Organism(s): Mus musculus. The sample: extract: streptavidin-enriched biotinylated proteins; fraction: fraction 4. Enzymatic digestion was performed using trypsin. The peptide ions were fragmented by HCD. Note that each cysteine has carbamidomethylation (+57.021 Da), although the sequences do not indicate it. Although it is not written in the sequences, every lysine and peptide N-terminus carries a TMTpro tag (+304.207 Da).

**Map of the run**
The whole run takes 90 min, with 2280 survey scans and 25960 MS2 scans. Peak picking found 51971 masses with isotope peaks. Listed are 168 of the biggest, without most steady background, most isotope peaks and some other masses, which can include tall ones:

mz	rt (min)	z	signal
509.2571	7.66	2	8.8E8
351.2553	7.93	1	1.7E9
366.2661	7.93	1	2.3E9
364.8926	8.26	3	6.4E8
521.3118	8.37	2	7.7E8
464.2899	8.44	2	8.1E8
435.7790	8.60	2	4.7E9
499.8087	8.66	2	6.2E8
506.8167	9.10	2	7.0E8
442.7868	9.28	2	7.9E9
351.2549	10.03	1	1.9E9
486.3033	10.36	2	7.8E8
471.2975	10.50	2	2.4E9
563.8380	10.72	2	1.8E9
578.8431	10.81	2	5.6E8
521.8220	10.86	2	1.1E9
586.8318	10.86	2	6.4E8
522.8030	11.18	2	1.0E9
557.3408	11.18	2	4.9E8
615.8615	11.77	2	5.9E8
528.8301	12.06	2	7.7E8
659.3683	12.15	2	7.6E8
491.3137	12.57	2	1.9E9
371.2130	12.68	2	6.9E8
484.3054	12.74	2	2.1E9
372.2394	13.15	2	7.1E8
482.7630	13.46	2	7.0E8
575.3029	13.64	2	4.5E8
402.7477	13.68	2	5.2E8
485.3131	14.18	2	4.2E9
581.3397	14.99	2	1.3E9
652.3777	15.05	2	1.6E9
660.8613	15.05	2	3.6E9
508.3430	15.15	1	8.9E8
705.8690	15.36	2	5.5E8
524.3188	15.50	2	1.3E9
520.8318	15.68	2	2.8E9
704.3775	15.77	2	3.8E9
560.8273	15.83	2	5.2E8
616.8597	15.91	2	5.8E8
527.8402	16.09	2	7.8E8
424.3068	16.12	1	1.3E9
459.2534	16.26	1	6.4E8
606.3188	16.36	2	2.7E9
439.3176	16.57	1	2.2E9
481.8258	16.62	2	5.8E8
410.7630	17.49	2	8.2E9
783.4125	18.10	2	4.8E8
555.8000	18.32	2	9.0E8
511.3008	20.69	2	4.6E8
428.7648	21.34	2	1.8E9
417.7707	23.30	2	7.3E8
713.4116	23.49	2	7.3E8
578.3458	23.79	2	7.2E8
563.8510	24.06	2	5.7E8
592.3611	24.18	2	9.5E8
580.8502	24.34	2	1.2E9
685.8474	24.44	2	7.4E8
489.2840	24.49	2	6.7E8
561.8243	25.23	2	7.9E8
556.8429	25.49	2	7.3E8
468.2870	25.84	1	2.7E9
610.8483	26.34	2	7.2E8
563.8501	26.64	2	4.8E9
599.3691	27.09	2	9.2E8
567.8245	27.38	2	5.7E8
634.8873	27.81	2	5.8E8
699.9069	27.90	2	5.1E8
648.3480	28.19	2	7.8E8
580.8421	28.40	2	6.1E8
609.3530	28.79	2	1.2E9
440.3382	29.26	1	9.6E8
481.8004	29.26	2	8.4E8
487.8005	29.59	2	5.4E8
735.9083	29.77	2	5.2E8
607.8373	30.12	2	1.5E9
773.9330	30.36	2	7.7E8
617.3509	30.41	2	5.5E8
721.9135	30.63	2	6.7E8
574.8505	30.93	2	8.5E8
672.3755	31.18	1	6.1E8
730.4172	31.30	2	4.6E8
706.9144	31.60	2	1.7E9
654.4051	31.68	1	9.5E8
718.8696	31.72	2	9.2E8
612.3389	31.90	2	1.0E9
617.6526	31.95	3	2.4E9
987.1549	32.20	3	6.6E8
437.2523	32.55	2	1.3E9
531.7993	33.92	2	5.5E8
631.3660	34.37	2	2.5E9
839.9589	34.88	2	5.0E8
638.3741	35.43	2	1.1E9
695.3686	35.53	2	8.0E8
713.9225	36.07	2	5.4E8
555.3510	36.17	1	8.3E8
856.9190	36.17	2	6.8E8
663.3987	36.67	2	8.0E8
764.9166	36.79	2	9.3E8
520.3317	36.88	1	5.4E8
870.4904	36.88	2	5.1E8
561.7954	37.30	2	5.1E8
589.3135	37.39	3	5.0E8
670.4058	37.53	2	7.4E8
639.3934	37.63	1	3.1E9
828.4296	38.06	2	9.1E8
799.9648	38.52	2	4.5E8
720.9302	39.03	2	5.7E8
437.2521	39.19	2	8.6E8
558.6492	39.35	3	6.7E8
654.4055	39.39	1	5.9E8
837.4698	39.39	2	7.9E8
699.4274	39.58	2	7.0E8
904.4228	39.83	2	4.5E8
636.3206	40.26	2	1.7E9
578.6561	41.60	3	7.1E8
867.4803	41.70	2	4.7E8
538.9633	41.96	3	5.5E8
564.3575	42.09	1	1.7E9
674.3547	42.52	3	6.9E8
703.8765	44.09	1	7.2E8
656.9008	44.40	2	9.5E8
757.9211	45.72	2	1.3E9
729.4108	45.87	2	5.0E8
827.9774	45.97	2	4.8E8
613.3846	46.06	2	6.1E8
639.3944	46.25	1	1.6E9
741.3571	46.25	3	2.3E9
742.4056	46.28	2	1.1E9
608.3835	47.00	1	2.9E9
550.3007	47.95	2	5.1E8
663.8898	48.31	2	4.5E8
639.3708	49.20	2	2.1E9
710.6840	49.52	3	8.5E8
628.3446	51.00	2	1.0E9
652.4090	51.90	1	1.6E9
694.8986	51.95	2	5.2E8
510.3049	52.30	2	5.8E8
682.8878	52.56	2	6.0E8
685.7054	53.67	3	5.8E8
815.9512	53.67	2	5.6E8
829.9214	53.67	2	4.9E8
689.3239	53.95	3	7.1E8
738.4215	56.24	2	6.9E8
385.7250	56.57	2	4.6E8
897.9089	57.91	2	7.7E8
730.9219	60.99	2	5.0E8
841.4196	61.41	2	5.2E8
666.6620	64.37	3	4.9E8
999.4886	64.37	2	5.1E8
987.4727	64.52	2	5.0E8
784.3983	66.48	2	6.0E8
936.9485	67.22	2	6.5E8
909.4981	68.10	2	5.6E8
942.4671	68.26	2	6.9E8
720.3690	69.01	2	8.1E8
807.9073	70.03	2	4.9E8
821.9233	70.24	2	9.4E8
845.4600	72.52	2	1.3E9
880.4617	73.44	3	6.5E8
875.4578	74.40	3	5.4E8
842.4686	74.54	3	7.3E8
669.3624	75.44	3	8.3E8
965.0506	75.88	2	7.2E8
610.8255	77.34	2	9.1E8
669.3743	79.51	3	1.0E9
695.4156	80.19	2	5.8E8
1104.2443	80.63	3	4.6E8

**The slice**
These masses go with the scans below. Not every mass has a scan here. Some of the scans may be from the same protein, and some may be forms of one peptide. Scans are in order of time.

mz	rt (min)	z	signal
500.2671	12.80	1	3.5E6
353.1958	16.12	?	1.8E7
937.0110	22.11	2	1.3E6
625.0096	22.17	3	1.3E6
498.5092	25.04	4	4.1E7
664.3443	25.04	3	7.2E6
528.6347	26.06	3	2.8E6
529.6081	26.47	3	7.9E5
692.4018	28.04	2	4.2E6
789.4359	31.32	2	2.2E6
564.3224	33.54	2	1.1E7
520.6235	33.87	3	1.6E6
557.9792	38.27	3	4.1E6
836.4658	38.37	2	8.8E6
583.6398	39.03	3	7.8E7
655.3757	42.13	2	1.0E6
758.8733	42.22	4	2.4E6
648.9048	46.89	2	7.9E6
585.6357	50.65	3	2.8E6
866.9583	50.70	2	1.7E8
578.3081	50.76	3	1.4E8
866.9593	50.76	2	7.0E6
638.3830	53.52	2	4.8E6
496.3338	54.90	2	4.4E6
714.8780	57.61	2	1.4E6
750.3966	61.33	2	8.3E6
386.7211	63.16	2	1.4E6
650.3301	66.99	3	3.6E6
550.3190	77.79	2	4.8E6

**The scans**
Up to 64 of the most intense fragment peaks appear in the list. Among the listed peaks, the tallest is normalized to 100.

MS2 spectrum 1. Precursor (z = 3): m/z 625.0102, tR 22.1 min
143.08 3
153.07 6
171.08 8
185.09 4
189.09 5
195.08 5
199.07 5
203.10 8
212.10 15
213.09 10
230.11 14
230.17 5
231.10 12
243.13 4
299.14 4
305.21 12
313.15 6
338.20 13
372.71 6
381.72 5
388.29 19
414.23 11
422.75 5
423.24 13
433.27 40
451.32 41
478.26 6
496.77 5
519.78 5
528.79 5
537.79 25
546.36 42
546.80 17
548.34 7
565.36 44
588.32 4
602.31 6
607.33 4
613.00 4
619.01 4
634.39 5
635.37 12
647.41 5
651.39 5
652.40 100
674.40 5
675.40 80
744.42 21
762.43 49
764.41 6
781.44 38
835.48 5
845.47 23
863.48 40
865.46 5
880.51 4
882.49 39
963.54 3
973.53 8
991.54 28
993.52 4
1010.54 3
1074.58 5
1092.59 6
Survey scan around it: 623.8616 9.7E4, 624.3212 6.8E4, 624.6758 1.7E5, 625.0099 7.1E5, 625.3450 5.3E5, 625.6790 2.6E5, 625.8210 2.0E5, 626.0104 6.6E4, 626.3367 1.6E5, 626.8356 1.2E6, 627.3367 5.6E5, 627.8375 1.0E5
Annotated peaks:
m/z 171.08: int. ST-H2O
m/z 189.09: int. ST
m/z 203.10: int. TE-CO
m/z 212.10: int. TQ-H2O
m/z 213.09: int. TE-H2O
m/z 230.11: int. TQ
m/z 231.10: int. TE
m/z 243.13: int. LE
m/z 305.21: tag ion
m/z 433.27: b1
m/z 451.32: y1
m/z 496.77: y6-H2O 2+
m/z 546.36: b2
m/z 548.34: y2-NH3
m/z 565.36: y2
m/z 619.01: parent-H2O 3+
m/z 634.39: y3-H2O
m/z 635.37: y3-NH3
m/z 647.41: a3
m/z 652.40: y3
m/z 675.40: b3
m/z 744.42: b4-H2O
m/z 762.43: b4
m/z 764.41: y4-NH3
m/z 781.44: y4
m/z 835.48: a5
m/z 845.47: b5-H2O
m/z 863.48: b5
m/z 865.46: y5-NH3
m/z 882.49: y5
m/z 963.54: a6
m/z 973.53: b6-H2O
m/z 991.54: b6
m/z 993.52: y6-NH3
m/z 1010.54: y6
m/z 1074.58: b7-H2O
m/z 1092.59: b7
What it could be:
* QLESTQTESNK, 99%
Source protein: Kinesin-1 heavy chain (Kif5b, Q61768)

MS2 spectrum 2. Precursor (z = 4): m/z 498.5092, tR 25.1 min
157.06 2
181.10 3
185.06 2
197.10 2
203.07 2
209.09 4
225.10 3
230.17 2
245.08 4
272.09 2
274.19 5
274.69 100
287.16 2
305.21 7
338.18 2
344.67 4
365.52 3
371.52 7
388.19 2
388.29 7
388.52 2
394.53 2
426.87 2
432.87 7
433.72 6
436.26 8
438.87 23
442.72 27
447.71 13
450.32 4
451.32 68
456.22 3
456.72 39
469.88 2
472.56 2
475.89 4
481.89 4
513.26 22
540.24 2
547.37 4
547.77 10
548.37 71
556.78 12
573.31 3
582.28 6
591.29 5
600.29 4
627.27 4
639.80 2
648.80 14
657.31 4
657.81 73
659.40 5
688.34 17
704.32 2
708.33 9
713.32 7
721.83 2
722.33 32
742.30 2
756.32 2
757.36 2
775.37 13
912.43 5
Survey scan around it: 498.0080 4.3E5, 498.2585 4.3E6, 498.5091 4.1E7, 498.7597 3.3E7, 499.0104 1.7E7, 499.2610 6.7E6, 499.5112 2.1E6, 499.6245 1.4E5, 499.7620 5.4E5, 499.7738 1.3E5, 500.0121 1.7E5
Annotated peaks:
m/z 185.06: int. DS-H2O
m/z 197.10: int. SH-CO
m/z 203.07: int. DS
m/z 225.10: int. SH
m/z 245.08: int. DE
m/z 274.69: y2 2+
m/z 287.16: b2 2+
m/z 305.21: tag ion
m/z 338.18: int. SHL
m/z 344.67: b3 2+
m/z 371.52: b7 3+
m/z 388.19: b4 2+
m/z 436.26: b1
m/z 438.87: b9 3+
m/z 447.71: b5-H2O 2+
m/z 451.32: y1
m/z 456.72: b5 2+
m/z 481.89: b10 3+
m/z 513.26: b6 2+
m/z 547.77: b7-H2O 2+
m/z 548.37: y2
m/z 556.78: b7 2+
m/z 573.31: b2
m/z 591.29: b8-H2O 2+
m/z 600.29: b8 2+
m/z 648.80: b9-H2O 2+
m/z 657.81: b9 2+
m/z 659.40: y3-H2O
m/z 688.34: b3
m/z 713.32: b10-H2O 2+
m/z 722.33: b10 2+
m/z 757.36: b4-H2O
m/z 775.37: b4
m/z 912.43: b5
What it could be:
* MHDSHLSSDEPK, 99%
Source protein: Excitatory amino acid transporter 2 (Slc1a2, P43006)

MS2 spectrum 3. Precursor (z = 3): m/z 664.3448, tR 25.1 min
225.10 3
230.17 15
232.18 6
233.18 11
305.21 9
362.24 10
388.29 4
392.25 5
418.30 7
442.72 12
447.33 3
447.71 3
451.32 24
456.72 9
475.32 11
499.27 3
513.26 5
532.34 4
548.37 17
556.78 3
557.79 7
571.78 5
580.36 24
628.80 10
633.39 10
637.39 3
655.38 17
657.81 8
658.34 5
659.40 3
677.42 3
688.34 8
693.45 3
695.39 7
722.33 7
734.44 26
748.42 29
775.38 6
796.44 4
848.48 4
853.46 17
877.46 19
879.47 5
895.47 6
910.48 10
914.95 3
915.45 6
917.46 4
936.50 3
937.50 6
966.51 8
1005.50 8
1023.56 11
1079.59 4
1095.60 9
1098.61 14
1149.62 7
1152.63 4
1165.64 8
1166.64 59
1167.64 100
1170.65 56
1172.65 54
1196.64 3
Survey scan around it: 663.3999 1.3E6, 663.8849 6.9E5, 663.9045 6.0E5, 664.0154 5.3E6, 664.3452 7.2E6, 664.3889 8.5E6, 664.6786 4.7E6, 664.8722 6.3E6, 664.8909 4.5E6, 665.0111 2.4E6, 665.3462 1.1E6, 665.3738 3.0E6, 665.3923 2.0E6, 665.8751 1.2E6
Same neutral mass as scan 2, at another charge and at about the same time. The peaks in common include that scan's b4, b5 2+, b6 2+, b7 2+, b9 2+, b10 2+, y1 and y2.
Annotated peaks:
m/z 305.21: tag ion
m/z 447.71: b5-H2O 2+
m/z 451.32: y1
m/z 456.72: b5 2+
m/z 513.26: b6 2+
m/z 548.37: y2
m/z 556.78: b7 2+
m/z 657.81: b9 2+
m/z 658.34: parent-H2O 3+
m/z 659.40: y3-H2O
m/z 677.42: y3
m/z 688.34: b3
m/z 722.33: b10 2+
m/z 775.38: b4
m/z 879.47: y5
m/z 966.51: y6
m/z 1079.59: y7
What it could be:
* MHDSHLSSDEPK, 99%
Source protein: Excitatory amino acid transporter 2 (Slc1a2, P43006)

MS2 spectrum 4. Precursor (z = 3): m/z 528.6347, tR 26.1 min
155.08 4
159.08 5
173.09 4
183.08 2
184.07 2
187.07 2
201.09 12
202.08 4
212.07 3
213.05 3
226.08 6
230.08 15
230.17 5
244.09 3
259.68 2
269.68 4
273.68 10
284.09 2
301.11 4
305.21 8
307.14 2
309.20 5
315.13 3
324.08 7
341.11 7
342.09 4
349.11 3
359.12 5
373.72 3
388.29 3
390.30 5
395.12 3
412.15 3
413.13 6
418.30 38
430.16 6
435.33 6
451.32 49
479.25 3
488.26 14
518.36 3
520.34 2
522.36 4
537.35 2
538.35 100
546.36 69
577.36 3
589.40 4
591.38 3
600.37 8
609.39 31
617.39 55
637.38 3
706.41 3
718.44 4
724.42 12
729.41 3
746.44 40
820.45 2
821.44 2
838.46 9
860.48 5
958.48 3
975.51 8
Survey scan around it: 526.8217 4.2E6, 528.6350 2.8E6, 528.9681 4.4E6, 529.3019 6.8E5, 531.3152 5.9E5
Annotated peaks:
m/z 159.08: int. AS
m/z 173.09: int. AE-CO
m/z 183.08: int. AE-H2O
m/z 187.07: int. DA
m/z 201.09: int. AE
m/z 202.08: int. ND-CO
m/z 226.08: int. EN-H2O
m/z 230.08: int. ND
m/z 244.09: int. EN
m/z 269.68: y2 2+
m/z 301.11: int. NDA
m/z 305.21: tag ion
m/z 315.13: int. AEN
m/z 341.11: int. END-H2O
m/z 359.12: int. END
m/z 390.30: a1
m/z 418.30: b1
m/z 430.16: int. AEND
m/z 451.32: y1
m/z 518.36: a2
m/z 520.34: y2-H2O
m/z 538.35: y2
m/z 546.36: b2
m/z 589.40: a3
m/z 591.38: y3-H2O
m/z 600.37: b3-NH3
m/z 609.39: y3
m/z 617.39: b3
m/z 706.41: y4-H2O
m/z 718.44: a4
m/z 724.42: y4
m/z 729.41: b4-NH3
m/z 746.44: b4
m/z 820.45: y5-H2O
m/z 821.44: y5-NH3
m/z 838.46: y5
m/z 860.48: b5
m/z 958.48: b6-NH3
m/z 975.51: b6
What it could be:
* LQAENDASK, 99%
Source protein: Kinesin-1 heavy chain (Kif5b, Q61768)

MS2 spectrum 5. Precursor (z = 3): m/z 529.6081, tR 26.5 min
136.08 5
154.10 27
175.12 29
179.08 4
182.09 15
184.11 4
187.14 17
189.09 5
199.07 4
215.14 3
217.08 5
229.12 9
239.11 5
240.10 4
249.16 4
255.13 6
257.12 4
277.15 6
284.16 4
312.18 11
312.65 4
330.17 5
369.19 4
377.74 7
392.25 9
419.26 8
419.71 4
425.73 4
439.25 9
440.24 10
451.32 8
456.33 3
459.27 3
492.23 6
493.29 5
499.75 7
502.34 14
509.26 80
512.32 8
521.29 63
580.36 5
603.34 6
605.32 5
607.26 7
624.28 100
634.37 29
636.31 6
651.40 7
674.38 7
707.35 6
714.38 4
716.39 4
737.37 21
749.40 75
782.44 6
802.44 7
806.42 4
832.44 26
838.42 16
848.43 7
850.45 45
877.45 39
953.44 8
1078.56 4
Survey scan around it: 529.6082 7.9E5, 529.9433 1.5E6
Annotated peaks:
m/z 175.12: y1
m/z 187.14: int. TI-CO
m/z 189.09: int. DT-CO
m/z 199.07: int. DT-H2O
m/z 215.14: int. TI
m/z 217.08: int. DT
m/z 229.12: int. LD
m/z 255.13: y4 2+
m/z 312.18: y2
m/z 312.65: y5 2+
m/z 330.17: int. LDT
m/z 369.19: y6 2+
m/z 392.25: b1
m/z 419.71: y7 2+
m/z 440.24: y3
m/z 492.23: y4-NH3
m/z 493.29: a2
m/z 509.26: y4
m/z 521.29: b2
m/z 607.26: y5-NH3
m/z 624.28: y5
m/z 634.37: b3
m/z 737.37: y6
m/z 749.40: b4
m/z 832.44: b5-H2O
m/z 838.42: y7
m/z 850.45: b5
m/z 953.44: y8
m/z 1078.56: b7
What it could be:
* SELDTIDS[-18.0106]QHR, 90%
Source protein: Excitatory amino acid transporter 2 (Slc1a2, P43006)

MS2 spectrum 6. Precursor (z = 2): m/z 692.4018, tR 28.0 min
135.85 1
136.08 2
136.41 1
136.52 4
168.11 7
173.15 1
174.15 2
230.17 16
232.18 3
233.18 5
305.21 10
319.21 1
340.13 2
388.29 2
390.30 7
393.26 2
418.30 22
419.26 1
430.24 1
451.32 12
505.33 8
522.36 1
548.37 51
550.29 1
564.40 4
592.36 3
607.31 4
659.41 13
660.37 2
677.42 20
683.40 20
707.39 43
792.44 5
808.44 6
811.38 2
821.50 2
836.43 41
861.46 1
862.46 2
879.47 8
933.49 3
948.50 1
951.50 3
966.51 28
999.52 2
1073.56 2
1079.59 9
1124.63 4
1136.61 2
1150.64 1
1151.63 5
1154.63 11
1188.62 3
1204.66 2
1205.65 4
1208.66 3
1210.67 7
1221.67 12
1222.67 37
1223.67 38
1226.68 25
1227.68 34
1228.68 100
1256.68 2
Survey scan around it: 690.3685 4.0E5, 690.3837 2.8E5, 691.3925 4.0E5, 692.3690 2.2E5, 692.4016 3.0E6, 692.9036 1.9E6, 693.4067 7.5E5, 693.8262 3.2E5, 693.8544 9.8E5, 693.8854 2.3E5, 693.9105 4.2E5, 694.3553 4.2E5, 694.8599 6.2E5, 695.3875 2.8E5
Against scan 3, the neutral mass is about 607.22 Da lighter. Recurring here: that scan's y1, y2, y3, y5 and y6.
Annotated peaks:
m/z 305.21: tag ion
m/z 390.30: a1
m/z 418.30: b1
m/z 451.32: y1
m/z 505.33: b2
m/z 548.37: y2
m/z 592.36: b3
m/z 659.41: y3-H2O
m/z 677.42: y3
m/z 683.40: parent-H2O 2+
m/z 707.39: b4
m/z 792.44: y4
m/z 808.44: a5
m/z 836.43: b5
m/z 861.46: y5-H2O
m/z 879.47: y5
m/z 933.49: b6
m/z 948.50: y6-H2O
m/z 966.51: y6
What it could be:
* LSSDEPK, 99%
Source protein: Excitatory amino acid transporter 2 (Slc1a2, P43006)

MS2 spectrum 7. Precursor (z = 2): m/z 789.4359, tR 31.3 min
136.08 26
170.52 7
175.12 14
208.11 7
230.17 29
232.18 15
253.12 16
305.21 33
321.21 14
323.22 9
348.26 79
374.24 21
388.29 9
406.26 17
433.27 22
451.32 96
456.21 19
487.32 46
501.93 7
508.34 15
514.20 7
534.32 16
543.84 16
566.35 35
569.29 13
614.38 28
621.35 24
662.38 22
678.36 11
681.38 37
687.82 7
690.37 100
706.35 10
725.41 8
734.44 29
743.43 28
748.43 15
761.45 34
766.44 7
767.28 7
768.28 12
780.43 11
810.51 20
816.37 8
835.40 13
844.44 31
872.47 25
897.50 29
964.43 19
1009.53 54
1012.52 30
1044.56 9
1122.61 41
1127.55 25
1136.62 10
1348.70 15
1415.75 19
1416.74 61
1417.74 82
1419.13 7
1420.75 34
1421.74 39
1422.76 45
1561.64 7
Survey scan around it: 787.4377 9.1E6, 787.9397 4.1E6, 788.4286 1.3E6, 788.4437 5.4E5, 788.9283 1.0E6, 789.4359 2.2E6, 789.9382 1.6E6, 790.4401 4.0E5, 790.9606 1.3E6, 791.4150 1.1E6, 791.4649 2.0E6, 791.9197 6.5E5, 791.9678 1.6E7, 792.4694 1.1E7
Annotated peaks:
m/z 136.08: Y immonium
m/z 305.21: tag ion
m/z 406.26: b1
m/z 451.32: y1
m/z 534.32: b2
m/z 566.35: y2
m/z 621.35: b3
m/z 681.38: y3
m/z 734.44: b4
m/z 780.43: parent-H2O 2+
m/z 844.44: y4
m/z 897.50: b5
m/z 1012.52: b6
m/z 1044.56: y6
m/z 1127.55: b7
What it could be:
* TQSIYDDK, 99%
Source protein: Excitatory amino acid transporter 2 (Slc1a2, P43006)

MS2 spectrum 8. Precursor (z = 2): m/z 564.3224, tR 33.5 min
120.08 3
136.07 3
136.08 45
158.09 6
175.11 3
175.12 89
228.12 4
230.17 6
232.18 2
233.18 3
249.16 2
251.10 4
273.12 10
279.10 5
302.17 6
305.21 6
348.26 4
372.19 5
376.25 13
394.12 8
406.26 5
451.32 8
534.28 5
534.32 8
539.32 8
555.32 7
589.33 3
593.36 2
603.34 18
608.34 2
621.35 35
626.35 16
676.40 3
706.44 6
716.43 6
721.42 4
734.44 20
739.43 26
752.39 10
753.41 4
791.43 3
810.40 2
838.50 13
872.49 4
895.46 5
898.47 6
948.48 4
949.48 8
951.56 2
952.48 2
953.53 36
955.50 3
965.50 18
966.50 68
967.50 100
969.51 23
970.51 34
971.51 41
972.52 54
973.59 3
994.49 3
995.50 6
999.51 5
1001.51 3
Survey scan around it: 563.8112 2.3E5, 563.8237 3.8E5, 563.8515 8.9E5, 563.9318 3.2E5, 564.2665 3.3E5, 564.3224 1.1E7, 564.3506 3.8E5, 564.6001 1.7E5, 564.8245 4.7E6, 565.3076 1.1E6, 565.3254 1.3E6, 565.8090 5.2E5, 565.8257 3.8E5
Annotated peaks:
m/z 136.08: Y immonium
m/z 158.09: y1-NH3
m/z 175.12: y1
m/z 273.12: y2-NH3
m/z 305.21: tag ion
m/z 348.26: a1
m/z 372.19: y3-NH3
m/z 376.25: b1
m/z 539.32: b2
m/z 555.32: parent-H2O 2+
m/z 589.33: y5
m/z 608.34: b3-H2O
m/z 626.35: b3
m/z 721.42: b4-H2O
m/z 739.43: b4
m/z 752.39: y6
m/z 838.50: b5
m/z 953.53: b6
What it could be:
* AYSLVDR, 99%
Source protein: Ecotropic viral integration site 5 like (Evi5l, H3BKQ3)

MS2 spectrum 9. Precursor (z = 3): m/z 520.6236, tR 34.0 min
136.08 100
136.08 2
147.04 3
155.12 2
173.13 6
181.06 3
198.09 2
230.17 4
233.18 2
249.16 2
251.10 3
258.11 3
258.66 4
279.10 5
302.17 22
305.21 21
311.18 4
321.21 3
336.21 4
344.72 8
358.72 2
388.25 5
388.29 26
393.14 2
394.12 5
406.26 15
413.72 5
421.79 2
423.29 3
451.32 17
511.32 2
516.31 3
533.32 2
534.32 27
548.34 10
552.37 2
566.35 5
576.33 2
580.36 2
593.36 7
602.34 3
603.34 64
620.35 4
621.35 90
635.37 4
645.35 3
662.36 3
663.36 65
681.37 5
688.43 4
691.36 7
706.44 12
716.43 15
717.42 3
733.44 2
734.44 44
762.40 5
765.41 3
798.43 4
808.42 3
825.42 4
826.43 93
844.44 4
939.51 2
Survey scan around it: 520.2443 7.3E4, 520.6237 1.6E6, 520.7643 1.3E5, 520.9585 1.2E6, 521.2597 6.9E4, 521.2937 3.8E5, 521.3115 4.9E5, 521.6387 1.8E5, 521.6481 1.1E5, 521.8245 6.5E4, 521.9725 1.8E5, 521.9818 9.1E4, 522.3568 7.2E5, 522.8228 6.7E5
Annotated peaks: none
What it could be: no peptide assigned

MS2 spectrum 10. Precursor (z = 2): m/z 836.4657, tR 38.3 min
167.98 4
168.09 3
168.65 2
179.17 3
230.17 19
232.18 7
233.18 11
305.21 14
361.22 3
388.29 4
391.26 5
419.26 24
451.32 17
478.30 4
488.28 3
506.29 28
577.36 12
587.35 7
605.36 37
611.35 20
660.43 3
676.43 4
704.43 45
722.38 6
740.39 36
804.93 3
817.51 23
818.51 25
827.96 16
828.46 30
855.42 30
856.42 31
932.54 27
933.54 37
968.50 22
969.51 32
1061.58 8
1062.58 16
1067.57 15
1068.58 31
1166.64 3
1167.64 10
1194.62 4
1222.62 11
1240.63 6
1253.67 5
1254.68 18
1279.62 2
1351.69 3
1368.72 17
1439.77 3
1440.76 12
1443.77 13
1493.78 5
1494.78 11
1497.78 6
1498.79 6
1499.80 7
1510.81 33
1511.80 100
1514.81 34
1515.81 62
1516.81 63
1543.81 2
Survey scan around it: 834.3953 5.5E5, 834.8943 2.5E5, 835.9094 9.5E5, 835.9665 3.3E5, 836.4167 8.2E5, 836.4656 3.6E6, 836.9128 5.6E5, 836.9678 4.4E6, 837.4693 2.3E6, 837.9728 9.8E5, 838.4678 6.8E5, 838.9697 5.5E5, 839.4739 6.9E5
Annotated peaks:
m/z 305.21: tag ion
m/z 391.26: a1
m/z 419.26: b1
m/z 451.32: y1
m/z 478.30: a2
m/z 488.28: b2-H2O
m/z 506.29: b2
m/z 577.36: a3
m/z 587.35: b3-H2O
m/z 605.36: b3
m/z 611.35: y2
m/z 676.43: a4
m/z 704.43: b4
m/z 722.38: y3-H2O
m/z 740.39: y3
m/z 817.51: b5
m/z 855.42: y4
m/z 856.42: y4 isotope
m/z 932.54: b6
m/z 968.50: y5
m/z 1061.58: b7
m/z 1067.57: y6
m/z 1166.64: y7
m/z 1253.67: y8
What it could be:
* NSVVIDECK, 99%
Source protein: Excitatory amino acid transporter 2 (Slc1a2, P43006)

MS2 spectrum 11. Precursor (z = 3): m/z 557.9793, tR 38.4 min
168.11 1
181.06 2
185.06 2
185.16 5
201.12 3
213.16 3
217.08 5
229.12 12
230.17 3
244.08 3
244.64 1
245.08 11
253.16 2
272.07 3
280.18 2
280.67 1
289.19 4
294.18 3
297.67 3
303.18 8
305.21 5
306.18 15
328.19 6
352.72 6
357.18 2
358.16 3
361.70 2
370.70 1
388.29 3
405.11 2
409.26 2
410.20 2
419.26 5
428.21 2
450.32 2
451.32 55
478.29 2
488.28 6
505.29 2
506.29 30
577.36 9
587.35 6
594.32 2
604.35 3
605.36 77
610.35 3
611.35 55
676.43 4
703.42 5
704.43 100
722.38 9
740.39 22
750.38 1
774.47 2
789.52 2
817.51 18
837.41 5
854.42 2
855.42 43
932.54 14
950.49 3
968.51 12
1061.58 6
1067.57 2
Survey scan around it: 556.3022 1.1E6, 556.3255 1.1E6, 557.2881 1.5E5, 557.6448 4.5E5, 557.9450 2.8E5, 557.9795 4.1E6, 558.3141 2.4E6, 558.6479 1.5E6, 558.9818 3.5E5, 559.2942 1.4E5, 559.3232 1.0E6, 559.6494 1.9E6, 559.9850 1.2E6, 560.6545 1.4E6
The same neutral mass as scan 10, at another charge and at about the same time. The peaks in common include that scan's b6, b7, y1, y2, y3, y4, y5 and y6.
Annotated peaks:
m/z 185.16: int. VI-CO
m/z 201.12: int. ID-CO
m/z 213.16: int. VI
m/z 217.08: int. DE-CO
m/z 229.12: int. ID
m/z 245.08: int. DE
m/z 297.67: y2-NH3 2+
m/z 305.21: tag ion
m/z 306.18: y2 2+
m/z 328.19: int. VID
m/z 358.16: int. IDE
m/z 361.70: y3-H2O 2+
m/z 370.70: y3 2+
m/z 405.11: int. DEC
m/z 419.26: b1
m/z 428.21: y4 2+
m/z 451.32: y1
m/z 478.29: a2
m/z 488.28: b2-H2O
m/z 506.29: b2
m/z 577.36: a3
m/z 587.35: b3-H2O
m/z 594.32: y2-NH3
m/z 605.36: b3
m/z 611.35: y2
m/z 676.43: a4
m/z 704.43: b4
m/z 722.38: y3-H2O
m/z 740.39: y3
m/z 789.52: a5
m/z 817.51: b5
m/z 837.41: y4-H2O
m/z 855.42: y4
m/z 932.54: b6
m/z 950.49: y5-H2O
m/z 968.51: y5
m/z 1061.58: b7
m/z 1067.57: y6
What it could be:
* NSVVIDECK, 99%
Source protein: Excitatory amino acid transporter 2 (Slc1a2, P43006)

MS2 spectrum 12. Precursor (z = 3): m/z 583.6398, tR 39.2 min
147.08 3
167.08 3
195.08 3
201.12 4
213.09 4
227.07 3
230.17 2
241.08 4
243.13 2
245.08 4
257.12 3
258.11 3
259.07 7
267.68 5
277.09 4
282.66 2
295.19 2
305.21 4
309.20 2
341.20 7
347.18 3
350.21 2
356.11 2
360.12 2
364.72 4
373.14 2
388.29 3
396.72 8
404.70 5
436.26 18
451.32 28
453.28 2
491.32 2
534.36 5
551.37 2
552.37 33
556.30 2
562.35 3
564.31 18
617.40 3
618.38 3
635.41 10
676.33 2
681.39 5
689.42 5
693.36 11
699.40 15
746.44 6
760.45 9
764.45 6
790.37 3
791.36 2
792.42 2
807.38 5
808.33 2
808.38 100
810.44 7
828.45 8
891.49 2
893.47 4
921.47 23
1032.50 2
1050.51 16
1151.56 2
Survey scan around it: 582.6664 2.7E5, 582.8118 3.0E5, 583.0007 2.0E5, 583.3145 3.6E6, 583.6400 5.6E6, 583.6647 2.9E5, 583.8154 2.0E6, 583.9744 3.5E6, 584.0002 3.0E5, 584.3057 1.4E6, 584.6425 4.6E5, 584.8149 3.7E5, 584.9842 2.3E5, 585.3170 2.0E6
Annotated peaks:
m/z 227.07: int. ED-H2O
m/z 243.13: int. IE
m/z 245.08: int. ED
m/z 258.11: int. QE
m/z 259.07: int. EM[+15.9949]-H2O
m/z 267.68: y2-H2O 2+
m/z 277.09: int. EM[+15.9949]
m/z 305.21: tag ion
m/z 341.20: y3-H2O 2+
m/z 350.21: y3 2+
m/z 373.14: int. QED
m/z 436.26: b1
m/z 451.32: y1
m/z 534.36: y2-H2O
m/z 552.37: y2
m/z 564.31: b2
m/z 635.41: y3-CH4SO
m/z 676.33: b3-NH3
m/z 681.39: y3-H2O
m/z 693.36: b3
m/z 699.40: y3
m/z 764.45: y4-CH4SO
m/z 790.37: b4-H2O
m/z 791.36: b4-NH3
m/z 808.38: b4
m/z 810.44: y4-H2O
m/z 828.45: y4
m/z 893.47: a5
m/z 921.47: b5
m/z 1032.50: b6-H2O
m/z 1050.51: b6
What it could be:
* MQEDIEM[+15.9949]TK, 99%
Source protein: Excitatory amino acid transporter 2 (Slc1a2, P43006)

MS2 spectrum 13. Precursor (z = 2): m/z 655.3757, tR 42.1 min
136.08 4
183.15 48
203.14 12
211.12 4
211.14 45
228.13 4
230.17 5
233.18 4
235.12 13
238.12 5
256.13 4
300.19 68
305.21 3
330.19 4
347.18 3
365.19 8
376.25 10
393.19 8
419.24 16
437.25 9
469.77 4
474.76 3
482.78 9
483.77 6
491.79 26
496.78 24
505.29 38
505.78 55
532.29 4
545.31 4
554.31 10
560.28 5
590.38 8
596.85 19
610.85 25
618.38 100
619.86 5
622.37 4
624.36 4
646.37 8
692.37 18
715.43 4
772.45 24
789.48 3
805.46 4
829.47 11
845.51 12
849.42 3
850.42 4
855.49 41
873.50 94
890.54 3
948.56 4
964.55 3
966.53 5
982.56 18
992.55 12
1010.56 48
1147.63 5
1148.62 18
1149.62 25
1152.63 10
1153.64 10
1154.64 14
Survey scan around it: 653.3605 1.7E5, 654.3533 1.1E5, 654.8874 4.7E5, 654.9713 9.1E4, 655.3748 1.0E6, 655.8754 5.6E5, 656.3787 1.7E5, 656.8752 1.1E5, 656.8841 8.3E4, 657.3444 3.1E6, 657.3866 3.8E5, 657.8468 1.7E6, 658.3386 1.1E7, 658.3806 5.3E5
Annotated peaks:
m/z 183.15: int. LP-CO
m/z 203.14: y2
m/z 211.14: int. LP
m/z 235.12: int. HP
m/z 238.12: int. PGT-H2O
m/z 256.13: int. PGT
m/z 300.19: y3
m/z 305.21: tag ion
m/z 376.25: b1
m/z 393.19: int. PGTH
m/z 419.24: y4-H2O
m/z 437.25: y4
m/z 496.78: b7-H2O 2+
m/z 505.29: b2
m/z 505.78: b7 2+
m/z 545.31: b8-H2O 2+
m/z 554.31: b8 2+
m/z 590.38: a3
m/z 610.85: b9 2+
m/z 618.38: b3
m/z 646.37: parent-H2O 2+
m/z 692.37: y7
m/z 715.43: b4
m/z 772.45: b5
m/z 805.46: y8
m/z 845.51: a6
m/z 855.49: b6-H2O
m/z 873.50: b6
m/z 982.56: a7
m/z 992.55: b7-H2O
m/z 1010.56: b7
What it could be:
* AELPGTHPLA, 99%
Source protein: Uridine 5'-monophosphate synthase (Umps, P13439)

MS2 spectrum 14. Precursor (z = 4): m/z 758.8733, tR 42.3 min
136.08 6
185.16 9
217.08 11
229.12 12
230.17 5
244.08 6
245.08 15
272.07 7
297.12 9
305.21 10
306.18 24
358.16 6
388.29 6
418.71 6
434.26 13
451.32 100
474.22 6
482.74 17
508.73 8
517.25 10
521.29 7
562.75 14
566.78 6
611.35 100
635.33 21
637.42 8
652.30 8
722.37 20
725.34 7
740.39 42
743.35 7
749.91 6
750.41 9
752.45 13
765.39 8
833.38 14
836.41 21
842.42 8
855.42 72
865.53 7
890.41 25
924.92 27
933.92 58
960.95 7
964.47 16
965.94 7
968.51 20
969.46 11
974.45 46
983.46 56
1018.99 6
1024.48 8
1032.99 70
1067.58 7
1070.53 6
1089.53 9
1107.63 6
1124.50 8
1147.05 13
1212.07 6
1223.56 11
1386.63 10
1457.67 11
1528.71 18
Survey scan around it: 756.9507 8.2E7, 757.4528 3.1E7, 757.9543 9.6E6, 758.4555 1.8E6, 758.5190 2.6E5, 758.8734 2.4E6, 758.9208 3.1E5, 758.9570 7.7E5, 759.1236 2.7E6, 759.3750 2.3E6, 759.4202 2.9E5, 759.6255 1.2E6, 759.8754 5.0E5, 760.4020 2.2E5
Compared with scan 10, this peptide measures about 1360.55 Da heavier. Shared peaks include that scan's y1, y2, y3, y4, y5 and y6.
Annotated peaks:
m/z 136.08: Y immonium
m/z 217.08: int. DE-CO
m/z 229.12: int. ID
m/z 245.08: int. DE
m/z 305.21: tag ion
m/z 306.18: y2 2+
m/z 358.16: int. IDE
m/z 434.26: b1
m/z 451.32: y1
m/z 521.29: b2
m/z 611.35: y2
m/z 635.33: b3
m/z 740.39: y3
m/z 833.38: b12 2+
m/z 836.41: b5
m/z 855.42: y4
m/z 890.41: b13 2+
m/z 924.92: b14-H2O 2+
m/z 933.92: b14 2+
m/z 964.47: b6
m/z 968.51: y5
m/z 974.45: b15-H2O 2+
m/z 983.46: b15 2+
m/z 1024.48: b16-NH3 2+
m/z 1032.99: b16 2+
m/z 1067.58: y6
m/z 1089.53: b17 2+
m/z 1124.50: b7
m/z 1147.05: b18 2+
m/z 1223.56: b8
m/z 1386.63: b9
m/z 1457.67: b10
m/z 1528.71: b11
What it could be:
* ESNSNQCVYAAHNSVVIDECK, 99%
Source protein: Excitatory amino acid transporter 2 (Slc1a2, P43006)

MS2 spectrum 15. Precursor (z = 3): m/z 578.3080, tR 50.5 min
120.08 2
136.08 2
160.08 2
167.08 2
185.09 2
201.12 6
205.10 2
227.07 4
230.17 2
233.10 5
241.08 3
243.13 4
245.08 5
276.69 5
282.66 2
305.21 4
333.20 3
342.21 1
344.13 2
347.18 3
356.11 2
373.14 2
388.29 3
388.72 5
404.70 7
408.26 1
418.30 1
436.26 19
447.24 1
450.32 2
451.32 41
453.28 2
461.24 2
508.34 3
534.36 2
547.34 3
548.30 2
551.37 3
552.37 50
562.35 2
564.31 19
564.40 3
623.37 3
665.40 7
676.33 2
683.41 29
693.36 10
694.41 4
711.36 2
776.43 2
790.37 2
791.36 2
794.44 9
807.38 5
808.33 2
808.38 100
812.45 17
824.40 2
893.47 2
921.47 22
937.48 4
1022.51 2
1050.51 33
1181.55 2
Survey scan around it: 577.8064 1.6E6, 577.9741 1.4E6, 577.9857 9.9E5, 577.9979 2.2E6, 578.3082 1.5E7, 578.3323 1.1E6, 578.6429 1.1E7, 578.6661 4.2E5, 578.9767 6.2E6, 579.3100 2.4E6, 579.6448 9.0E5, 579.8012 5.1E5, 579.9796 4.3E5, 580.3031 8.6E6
Compared with scan 12, this peptide measures about 16.00 Da lighter. The peaks in common include that scan's b1, b2, b3, b4, b5, b6, y1 and y2. Shifted by that mass, divided by the ion's charge: that scan's y3 to 683.41, y3 2+ to 342.21, y4 to 812.45.
Annotated peaks:
m/z 205.10: int. MT-CO
m/z 227.07: int. ED-H2O
m/z 233.10: int. MT
m/z 243.13: int. IE
m/z 245.08: int. ED
m/z 276.69: y2 2+
m/z 305.21: tag ion
m/z 333.20: y3-H2O 2+
m/z 342.21: y3 2+
m/z 373.14: int. QED
m/z 408.26: a1
m/z 436.26: b1
m/z 451.32: y1
m/z 534.36: y2-H2O
m/z 552.37: y2
m/z 564.31: b2
m/z 665.40: y3-H2O
m/z 676.33: b3-NH3
m/z 683.41: y3
m/z 693.36: b3
m/z 790.37: b4-H2O
m/z 791.36: b4-NH3
m/z 794.44: y4-H2O
m/z 808.38: b4
m/z 812.45: y4
m/z 893.47: a5
m/z 921.47: b5
m/z 1022.51: a6
m/z 1050.51: b6
m/z 1181.55: b7
What it could be:
* MQEDIEMTK, 99%
Source protein: Excitatory amino acid transporter 2 (Slc1a2, P43006)

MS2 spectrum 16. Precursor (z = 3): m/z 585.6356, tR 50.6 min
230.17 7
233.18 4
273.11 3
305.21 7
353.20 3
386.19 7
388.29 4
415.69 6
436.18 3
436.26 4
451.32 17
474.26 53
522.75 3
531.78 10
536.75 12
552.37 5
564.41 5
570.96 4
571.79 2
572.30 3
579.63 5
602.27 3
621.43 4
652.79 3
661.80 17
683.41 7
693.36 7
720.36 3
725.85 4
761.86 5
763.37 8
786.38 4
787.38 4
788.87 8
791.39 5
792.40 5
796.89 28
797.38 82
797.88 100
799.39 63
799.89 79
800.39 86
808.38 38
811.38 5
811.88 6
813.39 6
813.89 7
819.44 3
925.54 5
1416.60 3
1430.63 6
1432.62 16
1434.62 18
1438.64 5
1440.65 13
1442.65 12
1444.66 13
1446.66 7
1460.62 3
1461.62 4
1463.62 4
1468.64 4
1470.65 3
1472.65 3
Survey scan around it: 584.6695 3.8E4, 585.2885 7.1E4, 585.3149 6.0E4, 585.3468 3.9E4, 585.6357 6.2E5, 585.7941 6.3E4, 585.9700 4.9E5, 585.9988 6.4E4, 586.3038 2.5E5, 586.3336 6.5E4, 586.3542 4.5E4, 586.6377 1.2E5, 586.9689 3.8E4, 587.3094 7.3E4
Relative to scan 15, this peptide measures about 21.98 Da heavier. Shared peaks include that scan's b1, b3, b4, y1, y2 and y3.
Annotated peaks:
m/z 305.21: tag ion
m/z 436.26: b1
m/z 451.32: y1
m/z 474.26: y5 2+
m/z 531.78: y6 2+
m/z 552.37: y2
m/z 579.63: parent-H2O 3+
m/z 683.41: y3
m/z 693.36: b3
m/z 808.38: b4
What it could be:
* MQEDIEMTK plus a sodium ion in place of a proton (+21.982 Da), site not determined, 90%
Source protein: Excitatory amino acid transporter 2 (Slc1a2, P43006)

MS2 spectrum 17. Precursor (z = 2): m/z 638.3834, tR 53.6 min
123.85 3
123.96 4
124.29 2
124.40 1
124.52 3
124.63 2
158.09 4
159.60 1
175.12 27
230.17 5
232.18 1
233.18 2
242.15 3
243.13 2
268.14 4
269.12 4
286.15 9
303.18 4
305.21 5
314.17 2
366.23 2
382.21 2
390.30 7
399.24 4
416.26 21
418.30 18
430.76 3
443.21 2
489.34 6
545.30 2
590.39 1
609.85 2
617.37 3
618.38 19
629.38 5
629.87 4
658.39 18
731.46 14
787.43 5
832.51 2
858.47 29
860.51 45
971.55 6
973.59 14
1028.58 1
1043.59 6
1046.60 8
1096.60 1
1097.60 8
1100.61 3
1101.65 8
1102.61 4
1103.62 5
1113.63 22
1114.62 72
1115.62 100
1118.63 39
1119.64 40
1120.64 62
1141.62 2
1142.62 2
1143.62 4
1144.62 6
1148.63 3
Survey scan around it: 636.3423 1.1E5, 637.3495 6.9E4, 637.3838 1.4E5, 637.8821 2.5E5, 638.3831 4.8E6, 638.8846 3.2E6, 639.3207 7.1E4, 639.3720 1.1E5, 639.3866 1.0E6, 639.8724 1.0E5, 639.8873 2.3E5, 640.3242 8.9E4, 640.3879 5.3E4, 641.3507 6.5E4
Annotated peaks:
m/z 158.09: y1-NH3
m/z 175.12: y1
m/z 286.15: y2-NH3
m/z 303.18: y2
m/z 305.21: tag ion
m/z 314.17: int. AEL
m/z 390.30: a1
m/z 399.24: y3-NH3
m/z 416.26: y3
m/z 418.30: b1
m/z 443.21: int. AELE
m/z 489.34: b2
m/z 545.30: y4
m/z 590.39: a3
m/z 618.38: b3
m/z 629.38: parent-H2O 2+
m/z 629.87: parent-NH3 2+
m/z 658.39: y5
m/z 731.46: b4
m/z 787.43: y6
m/z 832.51: a5
m/z 858.47: y7
m/z 860.51: b5
m/z 973.59: b6
m/z 1101.65: b7
What it could be:
* IAELEIQR, 75%
* IAELELQR, 25%
I/L variants: identical fragment masses.
Source protein: Ecotropic viral integration site 5 like (Evi5l, H3BKQ3)

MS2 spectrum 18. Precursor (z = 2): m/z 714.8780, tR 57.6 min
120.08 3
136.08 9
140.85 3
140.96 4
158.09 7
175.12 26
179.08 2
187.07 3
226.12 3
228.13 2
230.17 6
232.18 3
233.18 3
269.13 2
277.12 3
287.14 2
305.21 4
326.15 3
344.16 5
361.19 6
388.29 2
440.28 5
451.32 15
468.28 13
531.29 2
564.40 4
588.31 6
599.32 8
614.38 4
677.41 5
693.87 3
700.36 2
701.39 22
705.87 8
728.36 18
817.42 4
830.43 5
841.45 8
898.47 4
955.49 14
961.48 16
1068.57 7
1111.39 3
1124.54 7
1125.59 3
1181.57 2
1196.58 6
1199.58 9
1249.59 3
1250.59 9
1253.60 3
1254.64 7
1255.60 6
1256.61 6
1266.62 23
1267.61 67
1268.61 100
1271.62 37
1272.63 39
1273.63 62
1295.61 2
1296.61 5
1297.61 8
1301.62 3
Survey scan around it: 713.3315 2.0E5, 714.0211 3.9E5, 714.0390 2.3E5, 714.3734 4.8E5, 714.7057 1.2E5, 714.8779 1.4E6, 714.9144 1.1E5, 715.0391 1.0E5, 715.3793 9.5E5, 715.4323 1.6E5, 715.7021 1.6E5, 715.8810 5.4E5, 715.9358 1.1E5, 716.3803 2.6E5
Annotated peaks:
m/z 136.08: Y immonium
m/z 158.09: y1-NH3
m/z 175.12: y1
m/z 228.13: int. LGG
m/z 287.14: y2-NH3
m/z 305.21: tag ion
m/z 344.16: y3-NH3
m/z 361.19: y3
m/z 440.28: a1
m/z 468.28: b1
m/z 531.29: y5
m/z 588.31: y6
m/z 599.32: b2
m/z 700.36: a3
m/z 701.39: y7
m/z 705.87: parent-H2O 2+
m/z 728.36: b3
m/z 830.43: y8
m/z 841.45: b4
m/z 898.47: b5
m/z 955.49: b6
m/z 961.48: y9
m/z 1068.57: b7
m/z 1125.59: b8
m/z 1254.64: b9
What it could be:
* YMELGGLGER, 99%
Source protein: Sodium/potassium-transporting ATPase subunit alpha-2 (Atp1a2, Q6PIE5) (or a close relative)

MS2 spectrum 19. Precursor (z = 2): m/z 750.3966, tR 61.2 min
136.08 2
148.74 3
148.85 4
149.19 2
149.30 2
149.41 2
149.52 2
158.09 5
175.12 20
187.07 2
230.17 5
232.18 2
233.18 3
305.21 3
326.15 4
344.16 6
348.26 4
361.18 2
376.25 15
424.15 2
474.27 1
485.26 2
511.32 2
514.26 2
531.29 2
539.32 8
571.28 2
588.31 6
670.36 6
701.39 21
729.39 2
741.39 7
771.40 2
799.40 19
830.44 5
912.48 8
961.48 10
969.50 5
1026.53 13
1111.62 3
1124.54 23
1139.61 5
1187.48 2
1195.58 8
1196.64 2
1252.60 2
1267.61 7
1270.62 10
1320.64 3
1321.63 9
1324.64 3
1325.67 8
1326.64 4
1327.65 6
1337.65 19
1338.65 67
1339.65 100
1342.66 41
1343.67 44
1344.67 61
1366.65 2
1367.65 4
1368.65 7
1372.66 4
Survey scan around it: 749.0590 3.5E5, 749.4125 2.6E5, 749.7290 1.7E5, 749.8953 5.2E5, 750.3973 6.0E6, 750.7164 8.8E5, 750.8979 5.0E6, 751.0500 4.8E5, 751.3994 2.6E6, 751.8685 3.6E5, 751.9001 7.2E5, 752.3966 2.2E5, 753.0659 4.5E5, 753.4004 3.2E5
Relative to scan 18, the neutral mass is about 71.04 Da heavier. Shared peaks include that scan's y1, y3, y5, y6, y7, y8 and y9. Shifted by that mass: that scan's b1 to 539.32 (b2 here), b2 to 670.36 (b3 here), b3 to 799.40 (b4 here), b4 to 912.48 (b5 here), b5 to 969.50 (b6 here).
Annotated peaks:
m/z 136.08: Y immonium
m/z 158.09: y1-NH3
m/z 175.12: y1
m/z 305.21: tag ion
m/z 344.16: y3-NH3
m/z 348.26: a1
m/z 361.18: y3
m/z 376.25: b1
m/z 424.15: int. YME
m/z 474.27: y4
m/z 511.32: a2
m/z 514.26: y5-NH3
m/z 531.29: y5
m/z 539.32: b2
m/z 571.28: y6-NH3
m/z 588.31: y6
m/z 670.36: b3
m/z 701.39: y7
m/z 741.39: parent-H2O 2+
m/z 771.40: a4
m/z 799.40: b4
m/z 830.44: y8
m/z 912.48: b5
m/z 961.48: y9
m/z 969.50: b6
m/z 1026.53: b7
m/z 1111.62: a8
m/z 1124.54: y10
m/z 1139.61: b8
m/z 1196.64: b9
m/z 1325.67: b10
What it could be:
* AYMELGGLGER, 99%
Source protein: Sodium/potassium-transporting ATPase subunit alpha-2 (Atp1a2, Q6PIE5) (or a close relative)

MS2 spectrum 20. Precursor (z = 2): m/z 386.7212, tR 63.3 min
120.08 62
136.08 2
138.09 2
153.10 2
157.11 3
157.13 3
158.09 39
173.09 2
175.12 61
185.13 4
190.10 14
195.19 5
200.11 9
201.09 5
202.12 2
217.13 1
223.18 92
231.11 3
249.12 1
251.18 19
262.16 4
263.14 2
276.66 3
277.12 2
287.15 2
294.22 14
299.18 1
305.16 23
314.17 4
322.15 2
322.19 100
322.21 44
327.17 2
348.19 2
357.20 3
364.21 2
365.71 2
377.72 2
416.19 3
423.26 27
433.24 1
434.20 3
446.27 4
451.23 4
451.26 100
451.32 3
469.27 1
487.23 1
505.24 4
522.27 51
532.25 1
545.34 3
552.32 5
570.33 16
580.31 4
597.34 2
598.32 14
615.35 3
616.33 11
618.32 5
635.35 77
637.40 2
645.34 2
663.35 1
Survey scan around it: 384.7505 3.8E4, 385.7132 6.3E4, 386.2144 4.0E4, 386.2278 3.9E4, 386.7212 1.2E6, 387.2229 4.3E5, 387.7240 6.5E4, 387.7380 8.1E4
Annotated peaks: none
What it could be: no confident match

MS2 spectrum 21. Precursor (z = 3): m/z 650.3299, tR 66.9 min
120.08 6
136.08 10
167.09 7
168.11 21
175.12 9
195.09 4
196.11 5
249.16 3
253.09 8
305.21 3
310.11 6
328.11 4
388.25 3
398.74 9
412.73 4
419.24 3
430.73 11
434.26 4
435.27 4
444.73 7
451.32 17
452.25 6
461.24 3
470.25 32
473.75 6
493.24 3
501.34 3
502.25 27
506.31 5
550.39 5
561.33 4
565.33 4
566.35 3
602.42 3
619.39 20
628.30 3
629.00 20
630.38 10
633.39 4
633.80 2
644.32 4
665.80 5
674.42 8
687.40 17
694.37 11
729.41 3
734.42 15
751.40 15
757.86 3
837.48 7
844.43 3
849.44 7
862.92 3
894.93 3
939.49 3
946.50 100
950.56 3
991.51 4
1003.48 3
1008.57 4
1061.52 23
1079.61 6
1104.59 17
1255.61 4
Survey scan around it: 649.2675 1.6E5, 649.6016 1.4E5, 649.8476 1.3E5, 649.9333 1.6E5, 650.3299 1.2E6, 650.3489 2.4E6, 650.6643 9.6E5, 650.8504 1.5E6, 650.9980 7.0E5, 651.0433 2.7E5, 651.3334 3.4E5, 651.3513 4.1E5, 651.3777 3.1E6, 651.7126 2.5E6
Annotated peaks:
m/z 120.08: F immonium
m/z 167.09: int. GH-CO
m/z 175.12: y1
m/z 195.09: int. GH
m/z 253.09: int. HD
m/z 305.21: tag ion
m/z 310.11: int. GHD
m/z 328.11: int. DPD
m/z 435.27: y3
m/z 444.73: b5 2+
m/z 452.25: b1
m/z 473.75: y8 2+
m/z 493.24: b6-H2O 2+
m/z 501.34: b2-CH4SO
m/z 502.25: b6 2+
m/z 506.31: y4
m/z 565.33: b2
m/z 619.39: y5
m/z 628.30: y11 2+
m/z 629.00: parent-CH4SO 3+
m/z 630.38: b3-CH4SO
m/z 644.32: parent-H2O 3+
m/z 665.80: b9 2+
m/z 687.40: b4-CH4SO
m/z 694.37: b3
m/z 734.42: y6
m/z 751.40: b4
m/z 757.86: b11 2+
m/z 849.44: y7
m/z 939.49: b6-CH4SO
m/z 946.50: y8
m/z 1003.48: b6
m/z 1061.52: y9
m/z 1255.61: y11
What it could be:
* M[+15.9949]LEGHDPDDLAFLR, 99%
Source protein: Mannosyl-oligosaccharide glucosidase (Mogs, Q80UM7)

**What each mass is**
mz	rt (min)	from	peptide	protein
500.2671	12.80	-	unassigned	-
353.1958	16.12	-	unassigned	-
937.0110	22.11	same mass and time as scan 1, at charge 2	QLESTQTESNK	Kif5b
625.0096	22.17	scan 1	QLESTQTESNK	Kif5b
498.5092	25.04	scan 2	MHDSHLSSDEPK	Slc1a2
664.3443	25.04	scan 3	MHDSHLSSDEPK	Slc1a2
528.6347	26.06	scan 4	LQAENDASK	Kif5b
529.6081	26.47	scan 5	SELDTIDS[-18.0106]QHR	Slc1a2
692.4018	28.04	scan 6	LSSDEPK	Slc1a2
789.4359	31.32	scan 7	TQSIYDDK	Slc1a2
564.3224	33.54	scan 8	AYSLVDR	Evi5l
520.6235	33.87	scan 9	unassigned	-
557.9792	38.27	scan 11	NSVVIDECK	Slc1a2
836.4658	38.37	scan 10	NSVVIDECK	Slc1a2
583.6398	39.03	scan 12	MQEDIEM[+15.9949]TK	Slc1a2
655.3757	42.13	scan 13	AELPGTHPLA	Umps
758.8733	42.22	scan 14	ESNSNQCVYAAHNSVVIDECK	Slc1a2
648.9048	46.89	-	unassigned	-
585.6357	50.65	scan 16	MQEDIEMTK with a sodium ion in place of a proton (+21.982 Da); the site is not settled	Slc1a2
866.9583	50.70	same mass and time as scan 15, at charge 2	MQEDIEMTK	Slc1a2
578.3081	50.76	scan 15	MQEDIEMTK	Slc1a2
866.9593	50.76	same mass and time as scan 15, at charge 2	MQEDIEMTK	Slc1a2
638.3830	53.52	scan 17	IAELEIQR (I or L uncertain)	Evi5l
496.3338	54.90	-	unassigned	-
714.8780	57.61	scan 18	YMELGGLGER	Atp1a2 (or a close relative)
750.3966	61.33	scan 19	AYMELGGLGER	Atp1a2 (or a close relative)
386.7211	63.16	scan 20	unassigned	-
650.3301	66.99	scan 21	M[+15.9949]LEGHDPDDLAFLR	Mogs
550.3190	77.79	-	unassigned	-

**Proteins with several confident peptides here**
- Scans 1 and 4: 2 peptides of Kinesin-1 heavy chain (Kif5b, Q61768). These scans cover residues 477-485 and 610-620 of its 963 residues.
- Scans 2, 3, 5, 6, 7, 10, 11, 12, 14, 15 and 16: 7 peptides of Excitatory amino acid transporter 2 (Slc1a2, P43006). These scans cover residues 18-29, 498-525 and 529-549 of its 572 residues.
- Scans 8 and 17: 2 peptides of Ecotropic viral integration site 5 like (Evi5l, H3BKQ3). These scans cover residues 185-191 and 675-682 of its 808 residues.
- Scans 18 and 19: 2 peptides of Sodium/potassium-transporting ATPase subunit alpha-2 (Atp1a2, Q6PIE5). These scans cover residues 538-548 of its 1020 residues. Each could also come from a close relative.